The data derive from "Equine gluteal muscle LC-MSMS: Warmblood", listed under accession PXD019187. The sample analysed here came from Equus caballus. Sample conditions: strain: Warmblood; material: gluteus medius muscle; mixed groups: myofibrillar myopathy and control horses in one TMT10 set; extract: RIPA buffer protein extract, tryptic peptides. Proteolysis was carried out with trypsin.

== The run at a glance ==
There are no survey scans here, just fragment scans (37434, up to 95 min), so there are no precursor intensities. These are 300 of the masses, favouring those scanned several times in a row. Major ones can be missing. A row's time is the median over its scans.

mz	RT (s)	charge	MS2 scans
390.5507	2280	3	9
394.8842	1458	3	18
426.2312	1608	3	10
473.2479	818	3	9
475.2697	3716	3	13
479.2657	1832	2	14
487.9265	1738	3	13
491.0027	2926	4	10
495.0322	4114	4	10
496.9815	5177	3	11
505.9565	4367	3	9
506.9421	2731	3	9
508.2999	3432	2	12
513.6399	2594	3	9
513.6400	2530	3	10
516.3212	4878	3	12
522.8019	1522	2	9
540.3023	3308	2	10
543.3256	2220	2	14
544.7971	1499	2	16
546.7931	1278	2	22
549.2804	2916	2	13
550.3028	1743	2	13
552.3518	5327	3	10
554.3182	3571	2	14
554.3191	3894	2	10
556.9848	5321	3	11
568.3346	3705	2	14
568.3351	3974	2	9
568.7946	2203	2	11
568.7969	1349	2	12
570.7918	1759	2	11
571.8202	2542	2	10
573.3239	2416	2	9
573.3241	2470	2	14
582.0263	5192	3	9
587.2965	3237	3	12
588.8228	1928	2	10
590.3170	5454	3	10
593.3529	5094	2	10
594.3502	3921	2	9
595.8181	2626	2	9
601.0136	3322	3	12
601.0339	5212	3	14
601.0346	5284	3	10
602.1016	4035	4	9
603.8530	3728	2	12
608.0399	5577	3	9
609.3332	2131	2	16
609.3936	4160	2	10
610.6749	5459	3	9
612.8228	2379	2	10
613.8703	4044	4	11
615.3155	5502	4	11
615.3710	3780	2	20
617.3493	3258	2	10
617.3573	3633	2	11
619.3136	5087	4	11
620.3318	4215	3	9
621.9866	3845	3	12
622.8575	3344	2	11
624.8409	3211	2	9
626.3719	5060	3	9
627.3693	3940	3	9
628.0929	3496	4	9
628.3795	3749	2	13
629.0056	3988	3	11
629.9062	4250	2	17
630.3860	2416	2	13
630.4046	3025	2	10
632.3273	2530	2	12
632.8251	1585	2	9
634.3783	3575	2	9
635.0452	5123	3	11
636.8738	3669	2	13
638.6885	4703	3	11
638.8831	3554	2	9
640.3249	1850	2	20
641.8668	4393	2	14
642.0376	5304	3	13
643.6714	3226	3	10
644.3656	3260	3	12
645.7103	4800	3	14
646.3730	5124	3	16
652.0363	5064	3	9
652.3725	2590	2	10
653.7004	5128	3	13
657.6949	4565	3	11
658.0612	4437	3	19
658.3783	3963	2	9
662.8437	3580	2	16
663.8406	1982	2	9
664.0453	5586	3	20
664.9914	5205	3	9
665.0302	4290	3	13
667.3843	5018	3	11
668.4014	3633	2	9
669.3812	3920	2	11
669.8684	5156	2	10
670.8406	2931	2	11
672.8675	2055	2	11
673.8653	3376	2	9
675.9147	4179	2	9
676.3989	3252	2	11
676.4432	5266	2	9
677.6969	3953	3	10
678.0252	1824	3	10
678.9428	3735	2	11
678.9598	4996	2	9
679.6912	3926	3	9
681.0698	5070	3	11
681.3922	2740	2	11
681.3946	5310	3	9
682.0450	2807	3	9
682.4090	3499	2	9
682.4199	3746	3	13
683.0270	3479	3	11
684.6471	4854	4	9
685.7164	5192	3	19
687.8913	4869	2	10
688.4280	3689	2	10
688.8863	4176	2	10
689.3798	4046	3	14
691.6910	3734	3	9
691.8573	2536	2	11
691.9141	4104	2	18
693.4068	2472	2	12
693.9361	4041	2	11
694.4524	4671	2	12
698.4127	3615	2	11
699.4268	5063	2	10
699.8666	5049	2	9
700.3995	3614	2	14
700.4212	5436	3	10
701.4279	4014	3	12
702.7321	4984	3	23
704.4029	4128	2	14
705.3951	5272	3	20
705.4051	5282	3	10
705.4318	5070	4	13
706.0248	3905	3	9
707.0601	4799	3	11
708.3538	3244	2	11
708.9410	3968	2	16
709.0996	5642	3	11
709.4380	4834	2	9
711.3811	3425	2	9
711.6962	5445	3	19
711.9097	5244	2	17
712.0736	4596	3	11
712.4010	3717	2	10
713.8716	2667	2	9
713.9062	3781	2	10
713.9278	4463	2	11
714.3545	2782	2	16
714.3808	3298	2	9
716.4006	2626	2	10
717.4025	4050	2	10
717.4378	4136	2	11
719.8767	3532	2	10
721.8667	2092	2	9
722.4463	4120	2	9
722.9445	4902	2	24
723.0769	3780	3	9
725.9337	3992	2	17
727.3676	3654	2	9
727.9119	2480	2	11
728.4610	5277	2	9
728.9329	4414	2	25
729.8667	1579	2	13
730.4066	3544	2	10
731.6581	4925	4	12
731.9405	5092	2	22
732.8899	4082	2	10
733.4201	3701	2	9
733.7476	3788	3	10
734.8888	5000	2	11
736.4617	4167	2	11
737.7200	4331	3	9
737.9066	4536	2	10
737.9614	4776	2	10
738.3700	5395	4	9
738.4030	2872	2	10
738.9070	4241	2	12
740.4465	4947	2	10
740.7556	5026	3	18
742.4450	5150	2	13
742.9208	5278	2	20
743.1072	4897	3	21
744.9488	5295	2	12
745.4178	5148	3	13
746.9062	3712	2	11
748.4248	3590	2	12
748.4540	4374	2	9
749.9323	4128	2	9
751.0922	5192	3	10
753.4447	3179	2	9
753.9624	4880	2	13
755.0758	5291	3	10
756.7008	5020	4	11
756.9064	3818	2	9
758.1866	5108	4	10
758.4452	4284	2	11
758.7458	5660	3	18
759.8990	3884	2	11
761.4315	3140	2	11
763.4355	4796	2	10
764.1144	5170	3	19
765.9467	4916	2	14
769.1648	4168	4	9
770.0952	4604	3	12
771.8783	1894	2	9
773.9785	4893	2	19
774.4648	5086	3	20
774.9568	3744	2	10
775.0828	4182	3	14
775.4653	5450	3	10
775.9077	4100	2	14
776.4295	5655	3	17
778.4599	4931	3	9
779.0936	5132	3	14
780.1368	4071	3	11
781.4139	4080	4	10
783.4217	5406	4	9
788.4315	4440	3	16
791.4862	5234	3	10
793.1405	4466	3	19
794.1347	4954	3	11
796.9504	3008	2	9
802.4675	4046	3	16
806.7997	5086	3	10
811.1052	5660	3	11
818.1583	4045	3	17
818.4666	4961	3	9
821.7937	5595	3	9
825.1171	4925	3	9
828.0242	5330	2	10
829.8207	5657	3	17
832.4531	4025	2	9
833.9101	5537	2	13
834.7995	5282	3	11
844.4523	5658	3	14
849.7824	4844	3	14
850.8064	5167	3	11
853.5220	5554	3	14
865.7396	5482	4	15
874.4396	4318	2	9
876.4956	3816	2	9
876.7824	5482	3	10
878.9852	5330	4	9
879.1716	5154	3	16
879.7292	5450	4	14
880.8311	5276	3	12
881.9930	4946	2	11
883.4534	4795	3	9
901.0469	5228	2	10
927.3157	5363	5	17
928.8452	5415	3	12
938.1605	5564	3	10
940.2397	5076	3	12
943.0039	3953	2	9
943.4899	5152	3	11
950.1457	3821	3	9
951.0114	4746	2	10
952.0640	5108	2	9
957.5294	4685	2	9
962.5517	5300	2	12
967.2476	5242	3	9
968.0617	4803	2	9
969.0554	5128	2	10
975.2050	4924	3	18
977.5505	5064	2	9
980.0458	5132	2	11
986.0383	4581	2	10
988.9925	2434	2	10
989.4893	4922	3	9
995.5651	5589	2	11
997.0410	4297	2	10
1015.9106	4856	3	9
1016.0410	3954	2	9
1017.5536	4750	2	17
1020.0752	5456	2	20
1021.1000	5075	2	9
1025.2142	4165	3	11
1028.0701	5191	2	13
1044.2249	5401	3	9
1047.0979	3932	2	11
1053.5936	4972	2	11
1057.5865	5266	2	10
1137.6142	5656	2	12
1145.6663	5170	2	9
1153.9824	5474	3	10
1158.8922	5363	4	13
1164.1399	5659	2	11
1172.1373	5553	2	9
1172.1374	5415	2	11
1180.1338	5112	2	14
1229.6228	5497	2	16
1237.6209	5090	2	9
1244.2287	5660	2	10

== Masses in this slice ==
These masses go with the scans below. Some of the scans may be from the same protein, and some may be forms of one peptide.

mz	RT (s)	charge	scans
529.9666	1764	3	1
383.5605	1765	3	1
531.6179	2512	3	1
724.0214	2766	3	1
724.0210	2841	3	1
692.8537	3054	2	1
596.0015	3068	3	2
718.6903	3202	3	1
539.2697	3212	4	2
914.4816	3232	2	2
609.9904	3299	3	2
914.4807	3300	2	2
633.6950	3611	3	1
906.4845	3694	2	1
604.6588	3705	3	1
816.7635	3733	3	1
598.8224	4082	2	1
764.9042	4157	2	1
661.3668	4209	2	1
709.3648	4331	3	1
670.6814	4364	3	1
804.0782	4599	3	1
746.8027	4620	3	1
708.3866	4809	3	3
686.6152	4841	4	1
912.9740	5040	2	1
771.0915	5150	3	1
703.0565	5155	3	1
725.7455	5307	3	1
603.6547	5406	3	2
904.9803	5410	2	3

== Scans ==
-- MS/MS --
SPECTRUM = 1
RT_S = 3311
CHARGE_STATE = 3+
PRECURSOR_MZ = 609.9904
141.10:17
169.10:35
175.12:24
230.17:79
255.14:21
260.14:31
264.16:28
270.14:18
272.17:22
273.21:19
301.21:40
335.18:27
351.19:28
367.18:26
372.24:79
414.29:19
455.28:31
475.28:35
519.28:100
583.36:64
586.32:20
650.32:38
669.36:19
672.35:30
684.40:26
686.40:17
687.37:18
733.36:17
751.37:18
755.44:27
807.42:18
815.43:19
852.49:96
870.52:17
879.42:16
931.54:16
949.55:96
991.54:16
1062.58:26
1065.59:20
Fragment annotation: y1 +R 175.12, y2 +P 272.17, y5 +PTL 583.36, y6 +T 684.40, y7 +A 755.44, y8 +P 852.49, y9 +P 949.55, y9++ 475.28, b1 +[TMT6plex]-A 301.21, b2 +A 372.24, b3 +M[Oxidation] 519.28, b4 +M 650.32, b5 +T 751.37, b6 +Q 879.42, y2-NH3 255.14, y9-H2O 931.54, b3-CH4SO 455.28, b4-CH4SO 586.32, b5-CH4SO 687.37, b5-H2O 733.36, b6-CH4SO 815.43, a1 273.21, internal PA-CO 141.10, internal PA 169.10, internal PAT 270.14, tag ion 230.17
Shortlist:
  [TMT6plex]-AAM[Oxidation]MTQPPATPTLPR, probability 99%

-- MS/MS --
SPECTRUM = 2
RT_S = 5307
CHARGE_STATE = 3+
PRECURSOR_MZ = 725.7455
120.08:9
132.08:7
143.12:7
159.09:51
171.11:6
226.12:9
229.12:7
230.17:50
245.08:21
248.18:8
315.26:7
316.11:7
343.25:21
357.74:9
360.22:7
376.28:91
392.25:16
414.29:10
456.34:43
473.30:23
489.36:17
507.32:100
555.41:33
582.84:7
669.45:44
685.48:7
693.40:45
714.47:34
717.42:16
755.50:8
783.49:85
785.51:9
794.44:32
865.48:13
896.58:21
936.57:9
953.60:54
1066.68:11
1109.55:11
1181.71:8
Fragment annotation: y1 +K[TMT6plex] 376.28, y2 +M 507.32, y3 +W 693.40, y4 +T 794.44, y5 +A 865.48, y7 +DE 1109.55, b1 +[TMT6plex]-I 343.25, b2 +I 456.34, b3 +V 555.41, b4 +N 669.45, b5 +N 783.49, b6 +L 896.58, b7 +G 953.60, b8 +I 1066.68, b9 +D 1181.71, b7-NH3 936.57, a1 315.26, a5 755.50, internal LG-CO 143.12, internal LG 171.11, internal ID 229.12, internal DE 245.08, internal DEA 316.11, Imm-W 159.09, tag ion 230.17
Shortlist:
  [TMT6plex]-IIVNNLGIDEATWMK[TMT6plex], probability 99%

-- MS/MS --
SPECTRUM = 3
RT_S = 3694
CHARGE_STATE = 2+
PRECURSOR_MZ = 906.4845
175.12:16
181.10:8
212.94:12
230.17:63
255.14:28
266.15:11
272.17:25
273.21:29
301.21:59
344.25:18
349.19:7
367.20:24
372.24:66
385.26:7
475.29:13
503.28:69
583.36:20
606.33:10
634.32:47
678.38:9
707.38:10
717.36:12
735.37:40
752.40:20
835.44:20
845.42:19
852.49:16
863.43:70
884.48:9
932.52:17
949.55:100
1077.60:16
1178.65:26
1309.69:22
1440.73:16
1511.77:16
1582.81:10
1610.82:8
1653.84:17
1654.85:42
Against scan 1, the neutral mass is about 15.99 Da lighter. The peaks in common include scan 1's b1, b2, y1, y2, y5, y8 and y9. Moved by the same mass: that scan's b3 to 503.28, b4 to 634.32, b5 to 735.37, b6 to 863.43.
Fragment annotation: y1 +R 175.12, y2 +P 272.17, y3 +L 385.26, y5 +PT 583.36, y8 +PAT 852.49, y9 +P 949.55, y10 +Q 1077.60, y11 +T 1178.65, y12 +M 1309.69, y13 +M 1440.73, y14 +A 1511.77, b1 +[TMT6plex]-A 301.21, b2 +A 372.24, b3 +M 503.28, b4 +M 634.32, b5 +T 735.37, b6 +Q 863.43, y2-NH3 255.14, y9-NH3 932.52, b5-H2O 717.36, b6-H2O 845.42, a1 273.21, a2 344.25, a4 606.33, a5 707.38, a6 835.44, internal PPA 266.15, internal PPAT 367.20, tag ion 230.17
Shortlist:
  [TMT6plex]-AAMMTQPPATPTLPR, probability 99%

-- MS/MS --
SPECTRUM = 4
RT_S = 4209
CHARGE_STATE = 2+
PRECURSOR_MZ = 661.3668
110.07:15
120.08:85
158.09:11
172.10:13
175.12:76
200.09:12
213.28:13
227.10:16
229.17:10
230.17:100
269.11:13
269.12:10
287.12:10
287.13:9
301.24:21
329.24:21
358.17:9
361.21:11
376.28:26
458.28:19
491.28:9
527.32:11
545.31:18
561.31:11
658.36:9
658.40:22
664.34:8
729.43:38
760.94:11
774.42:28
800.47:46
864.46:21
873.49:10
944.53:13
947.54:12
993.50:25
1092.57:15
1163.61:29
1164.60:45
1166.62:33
Fragment annotation: y1 +R 175.12, y6 664.34, y8 +SL 864.46, y9 +E 993.50, b1 +[TMT6plex]-V 329.24, b2 +E 458.28, b3 +S 545.31, b4 +L 658.40, b5 +A 729.43, b6 +A 800.47, b7 +F 947.54, y1-NH3 158.09, y2-NH3 287.13, y3-NH3 358.17, a1 301.24, Imm-F 120.08, tag ion 230.17
Shortlist:
  [TMT6plex]-VESLAAFAER, probability 99%

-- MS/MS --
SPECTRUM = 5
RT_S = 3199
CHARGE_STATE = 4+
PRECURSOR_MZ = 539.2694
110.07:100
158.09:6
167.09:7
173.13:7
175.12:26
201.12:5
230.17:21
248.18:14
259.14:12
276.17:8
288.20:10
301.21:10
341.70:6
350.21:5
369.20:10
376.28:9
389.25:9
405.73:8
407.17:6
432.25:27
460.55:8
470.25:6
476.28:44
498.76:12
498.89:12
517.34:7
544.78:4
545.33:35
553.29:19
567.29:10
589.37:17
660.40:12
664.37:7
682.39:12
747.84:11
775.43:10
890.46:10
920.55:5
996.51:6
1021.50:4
Fragment annotation: y1 +R 175.12, y2 +T 276.17, y3 +L 389.25, y4 +S 476.28, y5 +L 589.37, y6 +A 660.40, y7 +D 775.43, y8 +D 890.46, y9 +M 1021.50, b1 +[TMT6plex]-A 301.21, b2 +M 432.25, b3 +L 545.33, b4 +H 682.39, b4++ 341.70, b5++ +Q 405.73, b6++ +E 470.25, b7 +G 996.51, b7++ 498.76, b8++ +H 567.29, b10+++ +MD 460.55, b11++ +D 747.84, b11+++ 498.89, y1-NH3 158.09, y2-NH3 259.14, a3 517.34, internal LS-CO 173.13, internal LS 201.12, Imm-H 110.07, tag ion 230.17
Shortlist:
  [TMT6plex]-AMLHQEGHMDDALSLTR, probability 99%

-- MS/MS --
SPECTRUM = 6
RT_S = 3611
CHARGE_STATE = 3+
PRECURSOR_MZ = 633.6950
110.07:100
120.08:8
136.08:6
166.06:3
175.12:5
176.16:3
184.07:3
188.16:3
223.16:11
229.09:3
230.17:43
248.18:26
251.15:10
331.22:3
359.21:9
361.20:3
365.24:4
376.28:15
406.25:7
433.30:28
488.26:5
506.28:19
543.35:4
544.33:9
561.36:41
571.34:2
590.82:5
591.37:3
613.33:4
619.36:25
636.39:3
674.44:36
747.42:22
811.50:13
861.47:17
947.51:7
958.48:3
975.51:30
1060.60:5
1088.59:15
Fragment annotation: y1 +K[TMT6plex] 376.28, y2 +G 433.30, y3 +Q 561.36, y4 +L 674.44, y5 +H 811.50, y5++ 406.25, b1 +[TMT6plex]-E 359.21, b2 +F 506.28, b3 +L 619.36, b4 +Q 747.42, b5 +N 861.47, b6 +N 975.51, b7 +L 1088.59, b8++ +H 613.33, y3-H2O 543.35, y3-NH3 544.33, b6-NH3 958.48, a1 331.22, a3 591.37, a6 947.51, a7 1060.60, internal LH-CO 223.16, internal NN 229.09, internal LH 251.15, Imm-H 110.07, Imm-F 120.08, tag ion 230.17
Shortlist:
  [TMT6plex]-EFLQNNLHLQGK[TMT6plex], probability 99%

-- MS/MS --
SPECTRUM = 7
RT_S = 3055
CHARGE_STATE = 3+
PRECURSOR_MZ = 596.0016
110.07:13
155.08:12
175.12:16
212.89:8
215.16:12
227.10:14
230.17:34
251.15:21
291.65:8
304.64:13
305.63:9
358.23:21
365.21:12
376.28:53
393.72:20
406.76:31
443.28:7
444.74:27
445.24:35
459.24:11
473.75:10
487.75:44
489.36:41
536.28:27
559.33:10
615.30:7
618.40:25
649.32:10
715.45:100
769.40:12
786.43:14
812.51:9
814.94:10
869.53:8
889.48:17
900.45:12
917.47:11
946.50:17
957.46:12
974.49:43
Fragment annotation: y1 +K[TMT6plex] 376.28, y2 +I 489.36, y3 +E 618.40, y4 +P 715.45, y4++ 358.23, y5 +P 812.51, y5++ 406.76, y6 +G 869.53, b2++ +[TMT6plex]-RD 251.15, b4++ +VE 365.21, b5 +G 786.43, b5++ 393.72, b6 +M 917.47, b6++ 459.24, b7 +G 974.49, b7++ 487.75, b8++ +P 536.28, b10++ +PE 649.32, b5-NH3 769.40, b6-NH3 900.45, b7-NH3 957.46, a6 889.48, a7 946.50, internal GP 155.08, internal PE 227.10, tag ion 230.17
Shortlist:
  [TMT6plex]-RDVEGMGPPEIK[TMT6plex], probability 99%

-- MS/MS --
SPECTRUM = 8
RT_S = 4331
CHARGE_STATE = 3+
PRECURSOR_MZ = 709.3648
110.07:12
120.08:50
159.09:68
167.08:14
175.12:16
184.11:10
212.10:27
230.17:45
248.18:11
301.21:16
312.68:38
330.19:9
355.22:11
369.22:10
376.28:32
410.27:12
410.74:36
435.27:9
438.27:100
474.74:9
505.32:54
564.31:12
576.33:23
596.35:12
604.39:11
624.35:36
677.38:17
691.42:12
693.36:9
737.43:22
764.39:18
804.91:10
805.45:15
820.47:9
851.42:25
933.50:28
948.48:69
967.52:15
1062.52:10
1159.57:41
Fragment annotation: y1 +R 175.12, y3 +LF 435.27, y4 +E 564.31, y5 +E 693.36, y6 +A 764.39, y7 +S 851.42, y8 +P 948.48, y8++ 474.74, y9 +N 1062.52, y10 +P 1159.57, b1 +[TMT6plex]-A 301.21, b2 +H 438.27, b3 +W 624.35, b3++ 312.68, b4 +L 737.43, b4++ 369.22, b6 +TE 967.52, b5-H2O 820.47, b5-H2O++ 410.74, a2 410.27, a3 596.35, internal PN-CO 184.11, internal PN 212.10, Imm-H 110.07, Imm-F 120.08, Imm-W 159.09, tag ion 230.17
Shortlist:
  [TMT6plex]-AHWLTEPNPSAEELFR, probability 99%

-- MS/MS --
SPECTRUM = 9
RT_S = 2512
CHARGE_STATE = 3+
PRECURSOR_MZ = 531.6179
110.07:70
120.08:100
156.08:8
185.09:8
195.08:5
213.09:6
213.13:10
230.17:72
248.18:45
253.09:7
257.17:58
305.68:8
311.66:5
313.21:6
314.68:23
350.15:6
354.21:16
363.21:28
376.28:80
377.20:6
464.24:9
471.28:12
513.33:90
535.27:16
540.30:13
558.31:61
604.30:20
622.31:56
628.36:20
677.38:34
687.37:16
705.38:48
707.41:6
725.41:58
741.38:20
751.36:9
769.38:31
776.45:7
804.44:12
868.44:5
Fragment annotation: y1 +K[TMT6plex] 376.28, y2 +H 513.33, y2++ 257.17, y3 +D 628.36, y3++ 314.68, y4 +P 725.41, y4++ 363.21, b1 +[TMT6plex]-M[Oxidation] 377.20, b2 +S 464.24, b3 +A 535.27, b4 +S 622.31, b5 +F 769.38, b6 +V 868.44, y3-H2O++ 305.68, y4-H2O 707.41, y4-H2O++ 354.21, b3-CH4SO 471.28, b4-CH4SO 558.31, b4-H2O 604.30, b5-CH4SO 705.38, b5-H2O 751.36, b6-CH4SO 804.44, a5 741.38, internal PD-CO 185.09, internal PD 213.09, internal DH 253.09, internal PDH 350.15, Imm-H 110.07, Imm-F 120.08, tag ion 230.17
Shortlist:
  [TMT6plex]-M[Oxidation]SASFVPDHK[TMT6plex], probability 99%

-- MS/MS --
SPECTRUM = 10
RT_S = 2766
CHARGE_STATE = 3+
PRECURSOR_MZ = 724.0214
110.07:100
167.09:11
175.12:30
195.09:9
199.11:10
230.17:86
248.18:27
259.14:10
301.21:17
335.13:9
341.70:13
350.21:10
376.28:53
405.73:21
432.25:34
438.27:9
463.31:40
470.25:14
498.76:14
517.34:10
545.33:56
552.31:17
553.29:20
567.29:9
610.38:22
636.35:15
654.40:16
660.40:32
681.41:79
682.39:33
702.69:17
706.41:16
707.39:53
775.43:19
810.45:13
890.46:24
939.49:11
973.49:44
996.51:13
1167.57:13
Compared with scan 5, this peptide measures about 15.99 Da heavier. The peaks in common include that scan's b6++, b7, b7++, b8++, y1, y6, y7 and y8.
Fragment annotation: y1 +R 175.12, y6 660.40, y7 +D 775.43, y8 +D 890.46, b1 +[TMT6plex]-A 301.21, b2 +M 432.25, b3 +L 545.33, b4 +H 682.39, b4++ 341.70, b5 +Q 810.45, b5++ 405.73, b6 +E 939.49, b6++ 470.25, b7 +G 996.51, b7++ 498.76, b8++ +H 567.29, y2-NH3 259.14, y9-CH4SO 973.49, y11-CH4SO 1167.57, a3 517.34, a4 654.40, precursor-CH4SO+++ 702.69, internal GH-CO 167.09, internal GH 195.09, Imm-H 110.07, tag ion 230.17
Shortlist:
  [TMT6plex]-AMLHQEGHM[Oxidation]DDALSLTR, probability 99%

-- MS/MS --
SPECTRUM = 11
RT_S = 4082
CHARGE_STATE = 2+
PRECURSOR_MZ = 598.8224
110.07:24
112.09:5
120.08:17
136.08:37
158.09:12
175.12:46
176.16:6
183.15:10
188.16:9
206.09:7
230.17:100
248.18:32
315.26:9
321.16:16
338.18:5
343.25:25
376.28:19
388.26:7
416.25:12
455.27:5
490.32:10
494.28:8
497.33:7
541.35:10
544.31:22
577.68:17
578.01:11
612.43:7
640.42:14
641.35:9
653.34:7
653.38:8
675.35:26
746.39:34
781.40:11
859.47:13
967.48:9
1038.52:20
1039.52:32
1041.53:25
Fragment annotation: y1 +R 175.12, y2 +Y 338.18, y5 +MAL 653.34, y6 +Q 781.40, b1 +[TMT6plex]-W 416.25, b2 +Q 544.31, b3 +M 675.35, b4 +A 746.39, b5 +L 859.47, y1-NH3 158.09, y2-NH3 321.16, a1 388.26, Imm-R-NH3 112.09, Imm-Y 136.08, tag ion 230.17
Shortlist:
  [TMT6plex]-WQMALYR, probability 99%

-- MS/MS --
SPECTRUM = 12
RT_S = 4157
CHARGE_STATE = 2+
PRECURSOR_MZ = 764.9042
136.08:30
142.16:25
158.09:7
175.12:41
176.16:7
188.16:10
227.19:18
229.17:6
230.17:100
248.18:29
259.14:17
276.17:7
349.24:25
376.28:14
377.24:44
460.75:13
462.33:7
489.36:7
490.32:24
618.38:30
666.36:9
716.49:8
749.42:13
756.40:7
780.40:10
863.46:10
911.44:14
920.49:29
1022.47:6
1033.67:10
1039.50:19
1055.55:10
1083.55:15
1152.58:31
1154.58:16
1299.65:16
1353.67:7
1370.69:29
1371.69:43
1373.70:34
Fragment annotation: y1 +R 175.12, y2 +T 276.17, y6 666.36, y7 +N 780.40, y8 +M 911.44, y9 +Q 1039.50, y10 +L 1152.58, b1 +[TMT6plex]-F 377.24, b2 +L 490.32, b3 +Q 618.38, b4 +M 749.42, b5 +N 863.46, b6 +G 920.49, b7 +Y 1083.55, b8 +A 1154.58, y1-NH3 158.09, y2-NH3 259.14, y9-NH3 1022.47, a1 349.24, a2 462.33, a7 1055.55, precursor-NH3++ 756.40, Imm-Y 136.08, tag ion 230.17
Shortlist:
  [TMT6plex]-FLQMNGYAVTR, probability 99%

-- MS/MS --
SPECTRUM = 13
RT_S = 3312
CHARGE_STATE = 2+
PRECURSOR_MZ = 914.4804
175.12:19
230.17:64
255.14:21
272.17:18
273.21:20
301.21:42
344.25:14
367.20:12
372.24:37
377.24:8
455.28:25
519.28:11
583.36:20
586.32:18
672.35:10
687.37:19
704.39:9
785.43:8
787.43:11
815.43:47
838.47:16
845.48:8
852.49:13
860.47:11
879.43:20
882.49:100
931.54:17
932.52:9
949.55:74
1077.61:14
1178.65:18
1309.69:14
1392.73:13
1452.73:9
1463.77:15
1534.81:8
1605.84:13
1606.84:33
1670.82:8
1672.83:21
Same neutral mass as scan 1, at another charge and at about the same time. Shared peaks include that scan's b2, b3, b6, y1, y2, y5, y8 and y9.
Fragment annotation: y1 +R 175.12, y2 +P 272.17, y5 +PTL 583.36, y8 +PAT 852.49, y9 +P 949.55, y10 +Q 1077.61, y11 +T 1178.65, y12 +M 1309.69, b1 +[TMT6plex]-A 301.21, b2 +A 372.24, b3 +M[Oxidation] 519.28, b6 +MTQ 879.43, y2-NH3 255.14, y9-H2O 931.54, y9-NH3 932.52, y13-CH4SO 1392.73, y14-CH4SO 1463.77, b3-CH4SO 455.28, b4-CH4SO 586.32, b5-CH4SO 687.37, b6-CH4SO 815.43, a1 273.21, a2 344.25, precursor-CH4SO++ 882.49, internal PPAT 367.20, tag ion 230.17
Shortlist:
  [TMT6plex]-AAM[Oxidation]MTQPPATPTLPR, probability 98%

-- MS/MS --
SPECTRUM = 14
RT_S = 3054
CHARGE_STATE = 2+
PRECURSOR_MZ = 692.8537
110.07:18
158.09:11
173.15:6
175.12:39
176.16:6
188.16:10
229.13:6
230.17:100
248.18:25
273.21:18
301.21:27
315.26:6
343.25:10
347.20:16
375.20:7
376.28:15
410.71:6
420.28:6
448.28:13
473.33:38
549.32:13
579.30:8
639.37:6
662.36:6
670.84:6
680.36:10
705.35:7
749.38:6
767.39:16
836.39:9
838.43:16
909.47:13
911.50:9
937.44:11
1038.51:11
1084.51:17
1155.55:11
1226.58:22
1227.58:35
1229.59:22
Fragment annotation: y1 +R 175.12, y3 +TA 347.20, y7 705.35, y8 +M 836.39, y9 +T 937.44, y10 +F 1084.51, b1 +[TMT6plex]-A 301.21, b2 +F 448.28, b3 +T 549.32, b4 +M 680.36, b5 +S 767.39, b6 +A 838.43, b7 +A 909.47, b8 +E 1038.51, y1-NH3 158.09, y2-NH3 229.13, b4-H2O 662.36, b5-H2O 749.38, a1 273.21, a2 420.28, tag ion 230.17
Shortlist:
  [TMT6plex]-AFTMSAAETAR, probability 99%

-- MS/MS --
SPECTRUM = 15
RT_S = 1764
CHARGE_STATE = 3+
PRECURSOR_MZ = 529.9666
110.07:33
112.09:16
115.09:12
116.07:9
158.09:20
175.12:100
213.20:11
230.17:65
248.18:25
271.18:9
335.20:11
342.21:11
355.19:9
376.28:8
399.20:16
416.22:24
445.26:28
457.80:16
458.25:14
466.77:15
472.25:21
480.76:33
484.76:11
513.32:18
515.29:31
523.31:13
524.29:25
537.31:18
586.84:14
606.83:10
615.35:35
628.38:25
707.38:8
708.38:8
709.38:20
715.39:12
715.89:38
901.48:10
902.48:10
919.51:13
Fragment annotation: y1 +R 175.12, y5 515.29, y6 +L 628.38, y9 +GPH 919.51, b4++ 335.20, b7++ +GPH 480.76, b8++ +L 537.31, b9++ +V 586.84, b10++ +G 615.35, y1-NH3 158.09, y4-NH3 399.20, y9-NH3 902.48, b5-NH3 709.38, b5-NH3++ 355.19, b7-NH3++ 472.25, b10-NH3++ 606.83, precursor-NH3+++ 524.29, Imm-H 110.07, Imm-R-NH3 112.09, tag ion 230.17
Shortlist:
  [TMT6plex]-EGPRGPHLVGPSR, probability 99%

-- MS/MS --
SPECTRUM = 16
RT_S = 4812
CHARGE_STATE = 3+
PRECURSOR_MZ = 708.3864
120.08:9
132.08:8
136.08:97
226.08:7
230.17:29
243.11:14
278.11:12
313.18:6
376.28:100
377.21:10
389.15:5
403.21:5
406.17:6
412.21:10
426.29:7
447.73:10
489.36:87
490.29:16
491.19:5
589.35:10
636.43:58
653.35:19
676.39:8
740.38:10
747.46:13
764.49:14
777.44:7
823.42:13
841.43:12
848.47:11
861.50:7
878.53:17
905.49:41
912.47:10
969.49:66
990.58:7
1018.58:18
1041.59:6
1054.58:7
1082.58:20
Fragment annotation: y1 +K[TMT6plex] 376.28, y2 +I 489.36, y3 +F 636.43, y4 +Q 764.49, y5 +N 878.53, y6 +Y 1041.59, b1 +[TMT6plex]-M[Oxidation] 377.21, b2 +I 490.29, b3 +Y 653.35, b4 +S 740.38, b5 +T 841.43, b6 +A 912.47, b7 +G 969.49, b8 +L 1082.58, y4-NH3 747.46, y5-NH3 861.50, b2-CH4SO 426.29, b3-CH4SO 589.35, b4-CH4SO 676.39, b5-CH4SO 777.44, b5-H2O 823.42, b6-CH4SO 848.47, b7-CH4SO 905.49, b8-CH4SO 1018.58, a8 1054.58, internal NQ 243.11, internal YN 278.11, internal YNQ 406.17, Imm-F 120.08, Imm-Y 136.08, tag ion 230.17
Shortlist:
  [TMT6plex]-M[Oxidation]IYSTAGLYNQFIK[TMT6plex], probability 99%

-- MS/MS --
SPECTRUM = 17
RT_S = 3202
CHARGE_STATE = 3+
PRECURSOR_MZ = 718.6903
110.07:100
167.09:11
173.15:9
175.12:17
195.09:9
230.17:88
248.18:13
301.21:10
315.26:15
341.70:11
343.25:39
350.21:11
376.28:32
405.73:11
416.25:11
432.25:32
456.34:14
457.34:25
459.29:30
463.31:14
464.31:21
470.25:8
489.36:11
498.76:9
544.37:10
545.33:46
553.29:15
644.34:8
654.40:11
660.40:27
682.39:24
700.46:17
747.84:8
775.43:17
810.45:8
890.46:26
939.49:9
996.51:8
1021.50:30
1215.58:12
Same neutral mass as scan 5, in a different charge state and at about the same time. Shared peaks include scan 5's b7, b7++, b11++, y1, y6, y7, y8 and y9.
Fragment annotation: y1 +R 175.12, y6 660.40, y7 +D 775.43, y8 +D 890.46, y9 +M 1021.50, y11 +GH 1215.58, b1 +[TMT6plex]-A 301.21, b2 +M 432.25, b3 +L 545.33, b4 +H 682.39, b4++ 341.70, b5 +Q 810.45, b5++ 405.73, b6 +E 939.49, b6++ 470.25, b7 +G 996.51, b7++ 498.76, b11++ 747.84, a4 654.40, internal GH-CO 167.09, internal GH 195.09, Imm-H 110.07, tag ion 230.17
Shortlist:
  [TMT6plex]-AMLHQEGHMDDALSLTR, probability 99%

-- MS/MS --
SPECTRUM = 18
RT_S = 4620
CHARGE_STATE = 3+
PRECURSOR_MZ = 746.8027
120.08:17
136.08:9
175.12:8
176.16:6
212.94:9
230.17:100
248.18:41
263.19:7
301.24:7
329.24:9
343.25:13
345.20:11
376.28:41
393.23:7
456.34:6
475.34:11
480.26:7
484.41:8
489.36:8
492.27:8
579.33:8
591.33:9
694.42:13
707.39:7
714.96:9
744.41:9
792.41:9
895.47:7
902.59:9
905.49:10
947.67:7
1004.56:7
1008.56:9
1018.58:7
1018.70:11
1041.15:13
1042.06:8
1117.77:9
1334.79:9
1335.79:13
Fragment annotation: y1 +K[TMT6plex] 376.28, y4 +TLK[TMT6plex] 947.67, y5 +A 1018.70, y6 +V 1117.77, b1 +[TMT6plex]-Y 393.23, b2 +S 480.26, b3 +V 579.33, b4 +Q 707.39, b6 +TS 895.47, b7 +L 1008.56, Imm-Y 136.08, tag ion 230.17
Shortlist:
  [TMT6plex]-YSVQTSLIVATLK[TMT6plex]K[TMT6plex], probability 99%
Probable second peptide in the scan: [TMT6plex]-DFVSNLIVK[TMT6plex] [z=2] - y2 475.34, b2 492.27, b3 591.33, b5 792.41, y6 902.59, b6 905.49, b7 1018.58

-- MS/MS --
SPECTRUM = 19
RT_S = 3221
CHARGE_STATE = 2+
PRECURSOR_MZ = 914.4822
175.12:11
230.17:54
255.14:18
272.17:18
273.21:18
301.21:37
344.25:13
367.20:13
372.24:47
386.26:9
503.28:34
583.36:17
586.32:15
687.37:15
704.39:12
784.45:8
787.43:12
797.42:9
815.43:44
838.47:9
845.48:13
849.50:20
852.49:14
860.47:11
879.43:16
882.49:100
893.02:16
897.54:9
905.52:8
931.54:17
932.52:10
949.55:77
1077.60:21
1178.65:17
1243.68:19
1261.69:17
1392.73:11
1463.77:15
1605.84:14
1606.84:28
Same neutral mass as scan 1, in a different charge state. A modification may sit on another residue here, which would move the fragments between the two sites. Recurring here: that scan's b1, b2, b6, y1, y2, y5, y8 and y9.
Fragment annotation: y1 +R 175.12, y2 +P 272.17, y5 +PTL 583.36, y8 +PAT 852.49, y9 +P 949.55, y10 +Q 1077.60, y11 +T 1178.65, b1 +[TMT6plex]-A 301.21, b2 +A 372.24, b3 +M 503.28, b6 +M[Oxidation]TQ 879.43, y2-NH3 255.14, y9-H2O 931.54, y9-NH3 932.52, y12-CH4SO 1261.69, y13-CH4SO 1392.73, y14-CH4SO 1463.77, b4-CH4SO 586.32, b5-CH4SO 687.37, b6-CH4SO 815.43, a1 273.21, a2 344.25, precursor-CH4SO++ 882.49, internal PPAT 367.20, tag ion 230.17
Shortlist:
  [TMT6plex]-AAMM[Oxidation]TQPPATPTLPR, probability 98%

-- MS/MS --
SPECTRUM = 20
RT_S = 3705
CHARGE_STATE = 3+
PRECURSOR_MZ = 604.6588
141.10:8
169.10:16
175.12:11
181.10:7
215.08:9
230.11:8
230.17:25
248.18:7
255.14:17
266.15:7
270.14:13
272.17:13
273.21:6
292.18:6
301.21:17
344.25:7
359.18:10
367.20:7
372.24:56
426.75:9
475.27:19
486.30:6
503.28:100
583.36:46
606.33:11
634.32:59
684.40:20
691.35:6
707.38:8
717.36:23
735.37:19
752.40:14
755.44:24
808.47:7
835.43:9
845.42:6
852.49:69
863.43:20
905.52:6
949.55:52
The same neutral mass as scan 3, in a different charge state and at about the same time. Shared peaks include that scan's b4, b5, b6, y1, y2, y5, y8 and y9.
Fragment annotation: y1 +R 175.12, y2 +P 272.17, y4 +TL 486.30, y5 +P 583.36, y5++ 292.18, y6 +T 684.40, y7 +A 755.44, y8 +P 852.49, y8++ 426.75, y9 +P 949.55, y9++ 475.27, b1 +[TMT6plex]-A 301.21, b2 +A 372.24, b3 +M 503.28, b4 +M 634.32, b5 +T 735.37, b6 +Q 863.43, y2-NH3 255.14, b5-H2O 717.36, b6-H2O 845.42, a1 273.21, a2 344.25, a4 606.33, a5 707.38, a6 835.43, internal PA-CO 141.10, internal PA 169.10, internal TQ 230.11, internal PPA 266.15, internal PAT 270.14, internal PPAT 367.20, tag ion 230.17
Shortlist:
  [TMT6plex]-AAMMTQPPATPTLPR, probability 99%

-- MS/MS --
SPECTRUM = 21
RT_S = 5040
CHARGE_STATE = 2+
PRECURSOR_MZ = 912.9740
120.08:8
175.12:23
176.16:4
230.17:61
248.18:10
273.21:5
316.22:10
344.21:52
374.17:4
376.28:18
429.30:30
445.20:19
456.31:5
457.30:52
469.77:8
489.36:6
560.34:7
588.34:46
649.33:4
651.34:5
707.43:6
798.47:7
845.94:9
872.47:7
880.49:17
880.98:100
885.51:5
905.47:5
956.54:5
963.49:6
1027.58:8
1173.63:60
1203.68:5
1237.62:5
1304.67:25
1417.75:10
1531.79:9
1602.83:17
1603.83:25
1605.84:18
Fragment annotation: y1 +R 175.12, y5 651.34, y11 1237.62, b1 +[TMT6plex]-N 344.21, b2 +I 457.30, b3 +M 588.34, b5 +PL 798.47, b6 +S 885.51, b7 +A 956.54, b8 +A 1027.58, y3-NH3 374.17, y9-CH4SO 963.49, y11-CH4SO 1173.63, b10-NH3 1304.67, b11-NH3 1417.75, a1 316.22, a2 429.30, a3 560.34, precursor-CH4SO++ 880.98, Imm-F 120.08, tag ion 230.17
Shortlist:
  [TMT6plex]-NIMPLSAAM[Oxidation]FLSER, probability 99%

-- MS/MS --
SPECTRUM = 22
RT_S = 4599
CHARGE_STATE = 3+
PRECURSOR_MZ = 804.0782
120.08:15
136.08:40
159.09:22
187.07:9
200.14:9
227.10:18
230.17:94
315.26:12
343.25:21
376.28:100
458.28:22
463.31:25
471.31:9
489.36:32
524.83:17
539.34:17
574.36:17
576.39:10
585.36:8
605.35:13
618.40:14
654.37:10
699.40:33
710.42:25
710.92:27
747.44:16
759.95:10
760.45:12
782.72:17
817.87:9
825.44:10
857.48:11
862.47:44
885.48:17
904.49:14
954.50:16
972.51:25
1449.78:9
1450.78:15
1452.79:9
Fragment annotation: y1 +K[TMT6plex] 376.28, y2 +L 489.36, y3 +E 618.40, y4 +E 747.44, y5 +D 862.47, b1 +[TMT6plex]-I 343.25, b2 +Q 471.31, b3 +N 585.36, b4 +N 699.40, b5 +W 885.48, b6 +S 972.51, b6-H2O 954.50, a1 315.26, a5 857.48, internal GE 187.07, Imm-Y 136.08, Imm-W 159.09, tag ion 230.17
Shortlist:
  [TMT6plex]-IQNNWSYGENIDEELK[TMT6plex], probability 99%

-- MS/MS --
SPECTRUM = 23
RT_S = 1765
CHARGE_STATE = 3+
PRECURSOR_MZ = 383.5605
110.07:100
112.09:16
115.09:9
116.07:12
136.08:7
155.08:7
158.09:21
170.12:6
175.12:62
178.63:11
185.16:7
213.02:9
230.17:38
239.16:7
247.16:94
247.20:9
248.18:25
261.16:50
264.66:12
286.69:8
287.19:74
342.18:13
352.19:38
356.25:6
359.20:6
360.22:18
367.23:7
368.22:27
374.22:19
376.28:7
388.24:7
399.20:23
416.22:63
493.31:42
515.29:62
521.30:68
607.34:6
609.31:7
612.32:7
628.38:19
Relative to scan 15, this peptide measures about 439.22 Da lighter. The peaks in common include that scan's y1, y5 and y6. Moved by the same mass, divided by the ion's charge: scan 15's b7++ to 261.16 (b3++ here), b9++ to 367.23 (b5++ here).
Fragment annotation: y1 +R 175.12, y3 +PS 359.20, y4 +G 416.22, y5 +V 515.29, y6 +L 628.38, b1 +[TMT6plex]-G 287.19, b3 +PH 521.30, b3++ 261.16, b5++ +LV 367.23, y1-NH3 158.09, y3-NH3 342.18, y4-NH3 399.20, a2 356.25, a3 493.31, internal GP 155.08, Imm-H 110.07, Imm-R-NH3 112.09, tag ion 230.17
Shortlist:
  [TMT6plex]-GPHLVGPSR, probability 99%

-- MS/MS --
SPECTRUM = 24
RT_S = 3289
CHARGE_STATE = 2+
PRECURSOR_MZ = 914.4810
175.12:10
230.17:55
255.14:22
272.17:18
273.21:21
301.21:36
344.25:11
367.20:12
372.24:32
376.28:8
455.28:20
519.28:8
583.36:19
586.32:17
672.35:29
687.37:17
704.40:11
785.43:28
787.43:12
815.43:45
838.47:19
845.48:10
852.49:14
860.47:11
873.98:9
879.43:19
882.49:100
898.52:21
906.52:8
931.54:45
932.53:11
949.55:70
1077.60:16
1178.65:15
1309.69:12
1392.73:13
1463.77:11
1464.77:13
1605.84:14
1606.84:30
The same precursor as scan 13 and at about the same time. Shared peaks include scan 13's y1, y2, y5, y8, y9, y10, y11 and y12.
Fragment annotation: y1 +R 175.12, y2 +P 272.17, y5 +PTL 583.36, y8 +PAT 852.49, y9 +P 949.55, y10 +Q 1077.60, y11 +T 1178.65, y12 +M 1309.69, b1 +[TMT6plex]-A 301.21, b2 +A 372.24, b3 +M[Oxidation] 519.28, b6 +MTQ 879.43, y2-NH3 255.14, y9-H2O 931.54, y13-CH4SO 1392.73, y14-CH4SO 1463.77, b3-CH4SO 455.28, b4-CH4SO 586.32, b5-CH4SO 687.37, b6-CH4SO 815.43, a1 273.21, a2 344.25, precursor-CH4SO++ 882.49, internal PPAT 367.20, tag ion 230.17, y9-H2O isotope 932.53, y14-CH4SO isotope 1464.77
Shortlist:
  [TMT6plex]-AAM[Oxidation]MTQPPATPTLPR, probability 99%

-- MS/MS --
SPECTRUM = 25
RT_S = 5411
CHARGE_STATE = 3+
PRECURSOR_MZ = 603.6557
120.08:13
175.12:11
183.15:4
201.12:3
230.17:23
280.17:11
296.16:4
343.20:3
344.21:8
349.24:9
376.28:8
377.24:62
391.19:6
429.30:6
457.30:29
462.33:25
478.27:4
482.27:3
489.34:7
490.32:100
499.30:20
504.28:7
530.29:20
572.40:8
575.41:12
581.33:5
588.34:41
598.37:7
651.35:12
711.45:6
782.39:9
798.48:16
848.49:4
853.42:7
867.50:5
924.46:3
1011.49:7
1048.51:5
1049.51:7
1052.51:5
Relative to scan 21, this peptide measures about 15.99 Da lighter. Shared peaks include scan 21's b1, b2, b3, y1 and y5.
Fragment annotation: y1 +R 175.12, y3 +SE 391.19, y4 +L 504.28, y5 +F 651.35, y6 +M 782.39, y7 +A 853.42, y8 +A 924.46, y9 +S 1011.49, b1 +[TMT6plex]-N 344.21, b2 +I 457.30, b3 +M 588.34, b6-H2O 867.50, a2 429.30, internal LSAA 343.20, Imm-F 120.08, tag ion 230.17
Shortlist:
  [TMT6plex]-NIMPLSAAMFLSER, probability 99%

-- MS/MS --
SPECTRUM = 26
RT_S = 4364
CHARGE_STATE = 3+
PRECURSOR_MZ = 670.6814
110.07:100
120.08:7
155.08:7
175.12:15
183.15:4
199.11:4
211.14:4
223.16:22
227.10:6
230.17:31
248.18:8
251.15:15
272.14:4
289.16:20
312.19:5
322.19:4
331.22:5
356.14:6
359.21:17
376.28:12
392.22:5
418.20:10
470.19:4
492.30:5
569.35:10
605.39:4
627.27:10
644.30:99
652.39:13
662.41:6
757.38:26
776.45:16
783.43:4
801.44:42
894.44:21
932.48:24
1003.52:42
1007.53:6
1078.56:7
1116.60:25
Fragment annotation: y1 +R 175.12, y2 +N 289.16, y3 +E 418.20, y5 +PE 644.30, y6 +I 757.38, y7 +H 894.44, y8 +L 1007.53, y9 +A 1078.56, b1 +[TMT6plex]-E 359.21, b3 +PL 569.35, b5 +TM 801.44, b6 +M 932.48, b7 +A 1003.52, b8 +L 1116.60, y2-NH3 272.14, y5-NH3 627.27, b4-H2O 652.39, b5-H2O 783.43, a1 331.22, internal PL-CO 183.15, internal PE-CO 199.11, internal PL 211.14, internal LH-CO 223.16, internal PE 227.10, internal LH 251.15, internal PLT 312.19, internal ALH 322.19, internal PEE 356.14, internal PEEN 470.19, Imm-H 110.07, tag ion 230.17
Shortlist:
  [TMT6plex]-EPLTMMALHIPEENR, probability 99%

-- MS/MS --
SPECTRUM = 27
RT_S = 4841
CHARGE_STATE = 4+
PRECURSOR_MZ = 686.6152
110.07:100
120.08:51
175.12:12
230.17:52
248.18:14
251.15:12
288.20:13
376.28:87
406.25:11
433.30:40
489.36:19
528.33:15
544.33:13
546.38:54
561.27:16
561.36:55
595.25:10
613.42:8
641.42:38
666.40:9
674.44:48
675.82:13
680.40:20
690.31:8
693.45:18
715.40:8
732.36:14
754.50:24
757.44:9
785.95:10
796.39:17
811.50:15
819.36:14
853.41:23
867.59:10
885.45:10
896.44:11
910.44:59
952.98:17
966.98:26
Against scan 6, this peptide measures about 844.37 Da heavier. Shared peaks include scan 6's y1, y2, y3, y4, y5 and y5++.
Fragment annotation: y1 +K[TMT6plex] 376.28, y2 +G 433.30, y3 +Q 561.36, y4 +L 674.44, y5 +H 811.50, y5++ 406.25, b3 +[TMT6plex]-DTD 561.27, b4 +E 690.31, b5 +E 819.36, b9++ 675.82, b10++ +L 732.36, b11++ +Q 796.39, b12++ +N 853.41, b13++ +N 910.44, b14++ +L 966.98, y3-NH3 544.33, internal LH 251.15, Imm-H 110.07, Imm-F 120.08, tag ion 230.17
Shortlist:
  [TMT6plex]-DTDEEVREFLQNNLHLQGK[TMT6plex], probability 99%

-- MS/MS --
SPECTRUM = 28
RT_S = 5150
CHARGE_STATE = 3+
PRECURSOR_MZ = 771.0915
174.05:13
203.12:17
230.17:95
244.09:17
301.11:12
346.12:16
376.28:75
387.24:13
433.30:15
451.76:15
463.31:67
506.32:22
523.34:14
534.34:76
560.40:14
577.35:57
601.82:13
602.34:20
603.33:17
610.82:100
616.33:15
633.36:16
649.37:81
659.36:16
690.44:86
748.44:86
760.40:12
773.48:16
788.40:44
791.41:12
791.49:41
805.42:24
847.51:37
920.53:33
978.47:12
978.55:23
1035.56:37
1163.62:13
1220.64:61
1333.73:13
Fragment annotation: y1 +K[TMT6plex] 376.28, y2 +S 463.31, y3 +A 534.34, y4 +D 649.37, y5 +V 748.44, y6 +V 847.51, y7 +M 978.55, b2 +[TMT6plex]-YL 506.32, b3 +A 577.35, b4 +L 690.44, b5 +T 791.49, b6 +E 920.53, b7 +D 1035.56, b8 +Q 1163.62, b9 +G 1220.64, b10 +L 1333.73, b5-H2O 773.48, internal DQ 244.09, internal DQG 301.11, internal TED 346.12, tag ion 230.17
Shortlist:
  [TMT6plex]-YLALTEDQGLMVVDASK[TMT6plex], probability 99%

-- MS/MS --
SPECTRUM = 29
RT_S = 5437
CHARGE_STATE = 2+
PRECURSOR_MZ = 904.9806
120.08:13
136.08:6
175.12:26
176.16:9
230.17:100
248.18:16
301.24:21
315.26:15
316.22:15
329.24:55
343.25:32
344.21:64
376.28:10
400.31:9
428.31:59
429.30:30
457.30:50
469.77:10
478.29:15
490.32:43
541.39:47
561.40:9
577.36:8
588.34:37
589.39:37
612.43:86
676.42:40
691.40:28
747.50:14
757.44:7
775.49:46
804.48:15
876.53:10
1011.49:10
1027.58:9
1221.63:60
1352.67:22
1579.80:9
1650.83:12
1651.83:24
Same neutral mass as scan 25, at another charge and at about the same time. Recurring here: scan 25's b1, b2, b3, y1 and y9.
Fragment annotation: y1 +R 175.12, y9 1011.49, y11 +PL 1221.63, y12 +M 1352.67, b1 +[TMT6plex]-N 344.21, b2 +I 457.30, b3 +M 588.34, b8 1027.58, a1 316.22, a2 429.30, Imm-F 120.08, tag ion 230.17
Shortlist:
  [TMT6plex]-NIMPLSAAMFLSER, probability 90%

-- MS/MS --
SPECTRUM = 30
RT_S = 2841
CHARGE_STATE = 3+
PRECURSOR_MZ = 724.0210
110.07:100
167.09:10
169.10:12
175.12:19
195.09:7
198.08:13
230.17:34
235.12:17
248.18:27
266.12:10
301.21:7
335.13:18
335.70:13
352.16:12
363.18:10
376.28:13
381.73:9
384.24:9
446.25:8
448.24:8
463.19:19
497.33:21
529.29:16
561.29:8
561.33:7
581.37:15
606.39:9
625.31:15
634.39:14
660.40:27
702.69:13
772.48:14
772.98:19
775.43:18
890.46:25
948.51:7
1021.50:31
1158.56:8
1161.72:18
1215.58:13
Same precursor as scan 10. A modification may sit on another residue here, which would move the fragments between the two sites. The peaks in common include scan 10's b1, y1, y6, y7 and y8.
Fragment annotation: y1 +R 175.12, y6 660.40, y7 +D 775.43, y8 +D 890.46, y9 +M 1021.50, y10 +H 1158.56, y11 +G 1215.58, b1 +[TMT6plex]-A 301.21, b2 +M[Oxidation] 448.24, b3 +L 561.33, b2-CH4SO 384.24, b3-CH4SO 497.33, b4-CH4SO 634.39, b7-CH4SO 948.51, precursor-CH4SO+++ 702.69, Imm-H 110.07, tag ion 230.17
Shortlist:
  [TMT6plex]-AM[Oxidation]LHQEGHMDDALSLTR, probability 99%

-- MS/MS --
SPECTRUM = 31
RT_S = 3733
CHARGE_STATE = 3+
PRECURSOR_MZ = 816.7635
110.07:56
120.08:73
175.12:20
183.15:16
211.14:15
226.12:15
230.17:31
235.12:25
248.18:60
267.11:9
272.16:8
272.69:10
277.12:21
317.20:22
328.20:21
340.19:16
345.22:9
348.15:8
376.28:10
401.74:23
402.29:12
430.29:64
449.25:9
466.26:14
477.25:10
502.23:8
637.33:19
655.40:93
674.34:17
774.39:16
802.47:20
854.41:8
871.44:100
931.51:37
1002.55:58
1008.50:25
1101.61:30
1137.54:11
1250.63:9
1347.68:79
Fragment annotation: y1 +R 175.12, y3 +VA 345.22, y5 +YE 637.33, y6 +H 774.39, y7 +P 871.44, y8 +H 1008.50, y9 +E 1137.54, y10 +L 1250.63, y11 +P 1347.68, y11++ 674.34, b1 +[TMT6plex]-S 317.20, b2 +L 430.29, b4 +PQ 655.40, b5 +F 802.47, b6 +E 931.51, b7 +A 1002.55, b8 +V 1101.61, y7-NH3 854.41, a2 402.29, internal LP-CO 183.15, internal LP 211.14, internal PQ 226.12, internal HP 235.12, internal EH 267.11, internal FE 277.12, internal PLE 340.19, internal FEA 348.15, internal PLEH 477.25, internal PQFE 502.23, Imm-H 110.07, Imm-F 120.08, tag ion 230.17
Shortlist:
  [TMT6plex]-SLPQFEAVPLEHPHYEVAR, probability 99%

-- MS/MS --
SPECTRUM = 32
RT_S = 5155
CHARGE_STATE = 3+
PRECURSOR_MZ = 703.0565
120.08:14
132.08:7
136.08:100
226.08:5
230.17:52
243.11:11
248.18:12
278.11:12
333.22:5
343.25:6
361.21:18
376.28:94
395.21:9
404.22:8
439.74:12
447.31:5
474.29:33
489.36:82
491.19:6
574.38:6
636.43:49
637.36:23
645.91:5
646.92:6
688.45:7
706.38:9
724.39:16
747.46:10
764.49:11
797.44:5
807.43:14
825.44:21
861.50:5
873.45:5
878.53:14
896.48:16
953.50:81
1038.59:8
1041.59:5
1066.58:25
Relative to scan 16, the neutral mass is about 15.99 Da lighter. Recurring here: that scan's y1, y2, y3, y4, y5 and y6. Moved by the same mass: scan 16's b1 to 361.21, b2 to 474.29, b3 to 637.36, b4 to 724.39, b5 to 825.44.
Fragment annotation: y1 +K[TMT6plex] 376.28, y2 +I 489.36, y3 +F 636.43, y4 +Q 764.49, y5 +N 878.53, y6 +Y 1041.59, b1 +[TMT6plex]-M 361.21, b2 +I 474.29, b3 +Y 637.36, b4 +S 724.39, b5 +T 825.44, b6 +A 896.48, b7 +G 953.50, b8 +L 1066.58, y4-NH3 747.46, y5-NH3 861.50, b4-H2O 706.38, b5-H2O 807.43, a1 333.22, a5 797.44, a8 1038.59, internal NQ 243.11, internal YN 278.11, Imm-F 120.08, Imm-Y 136.08, tag ion 230.17
Shortlist:
  [TMT6plex]-MIYSTAGLYNQFIK[TMT6plex], probability 99%

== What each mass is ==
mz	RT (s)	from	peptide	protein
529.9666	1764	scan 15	[TMT6plex]-EGPRGPHLVGPSR	RYR1
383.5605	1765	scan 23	[TMT6plex]-GPHLVGPSR	RYR1
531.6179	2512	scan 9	[TMT6plex]-M[Oxidation]SASFVPDHK[TMT6plex]	RYR1
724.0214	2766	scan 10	[TMT6plex]-AMLHQEGHM[Oxidation]DDALSLTR	RYR1
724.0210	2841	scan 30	[TMT6plex]-AM[Oxidation]LHQEGHMDDALSLTR	RYR1
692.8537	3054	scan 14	[TMT6plex]-AFTMSAAETAR	RYR1
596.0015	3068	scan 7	[TMT6plex]-RDVEGMGPPEIK[TMT6plex]	RYR1
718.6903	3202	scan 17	[TMT6plex]-AMLHQEGHMDDALSLTR	RYR1
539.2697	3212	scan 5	[TMT6plex]-AMLHQEGHMDDALSLTR	RYR1
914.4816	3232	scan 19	[TMT6plex]-AAMM[Oxidation]TQPPATPTLPR	RYR1
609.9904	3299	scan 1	[TMT6plex]-AAM[Oxidation]MTQPPATPTLPR	RYR1
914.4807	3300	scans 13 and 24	[TMT6plex]-AAM[Oxidation]MTQPPATPTLPR	RYR1
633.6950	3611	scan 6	[TMT6plex]-EFLQNNLHLQGK[TMT6plex]	RYR1
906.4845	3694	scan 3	[TMT6plex]-AAMMTQPPATPTLPR	RYR1
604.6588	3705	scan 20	[TMT6plex]-AAMMTQPPATPTLPR	RYR1
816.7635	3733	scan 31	[TMT6plex]-SLPQFEAVPLEHPHYEVAR	RYR1
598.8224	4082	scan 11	[TMT6plex]-WQMALYR	RYR1
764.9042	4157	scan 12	[TMT6plex]-FLQMNGYAVTR	RYR1
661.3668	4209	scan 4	[TMT6plex]-VESLAAFAER	RYR1
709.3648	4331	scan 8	[TMT6plex]-AHWLTEPNPSAEELFR	RYR1
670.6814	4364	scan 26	[TMT6plex]-EPLTMMALHIPEENR	RYR1
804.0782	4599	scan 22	[TMT6plex]-IQNNWSYGENIDEELK[TMT6plex]	RYR1
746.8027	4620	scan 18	[TMT6plex]-YSVQTSLIVATLK[TMT6plex]K[TMT6plex]	RYR1
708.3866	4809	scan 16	[TMT6plex]-M[Oxidation]IYSTAGLYNQFIK[TMT6plex]	RYR1
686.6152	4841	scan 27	[TMT6plex]-DTDEEVREFLQNNLHLQGK[TMT6plex]	RYR1
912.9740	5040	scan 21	[TMT6plex]-NIMPLSAAM[Oxidation]FLSER	RYR1
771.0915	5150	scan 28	[TMT6plex]-YLALTEDQGLMVVDASK[TMT6plex]	RYR1
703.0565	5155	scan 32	[TMT6plex]-MIYSTAGLYNQFIK[TMT6plex]	RYR1
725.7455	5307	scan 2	[TMT6plex]-IIVNNLGIDEATWMK[TMT6plex]	RYR1
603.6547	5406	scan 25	[TMT6plex]-NIMPLSAAMFLSER	RYR1
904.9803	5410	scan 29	[TMT6plex]-NIMPLSAAMFLSER	RYR1

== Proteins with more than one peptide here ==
- Scans 1, 2, 3, 4, 5, 6, 7, 8, 9, 10, 11, 12, 13, 14, 15, 16, 17, 18, 19, 20, 21, 22, 23, 24, 25, 26, 27, 28, 29, 30, 31 and 32: 21 peptides of Ryanodine receptor 1 (RYR1, A0A3Q2ID92). These scans cover residues 290-306, 329-340, 376-392, 403-416, 832-844, 1241-1259, 1396-1410, 1571-1584, 1632-1646, 1956-1965, 1984-1994, 2491-2500, 2772-2787, 2930-2940, 3323-3337, 3422-3437, 3504-3517, 3545-3563 and 3572-3578 of its 5038 residues.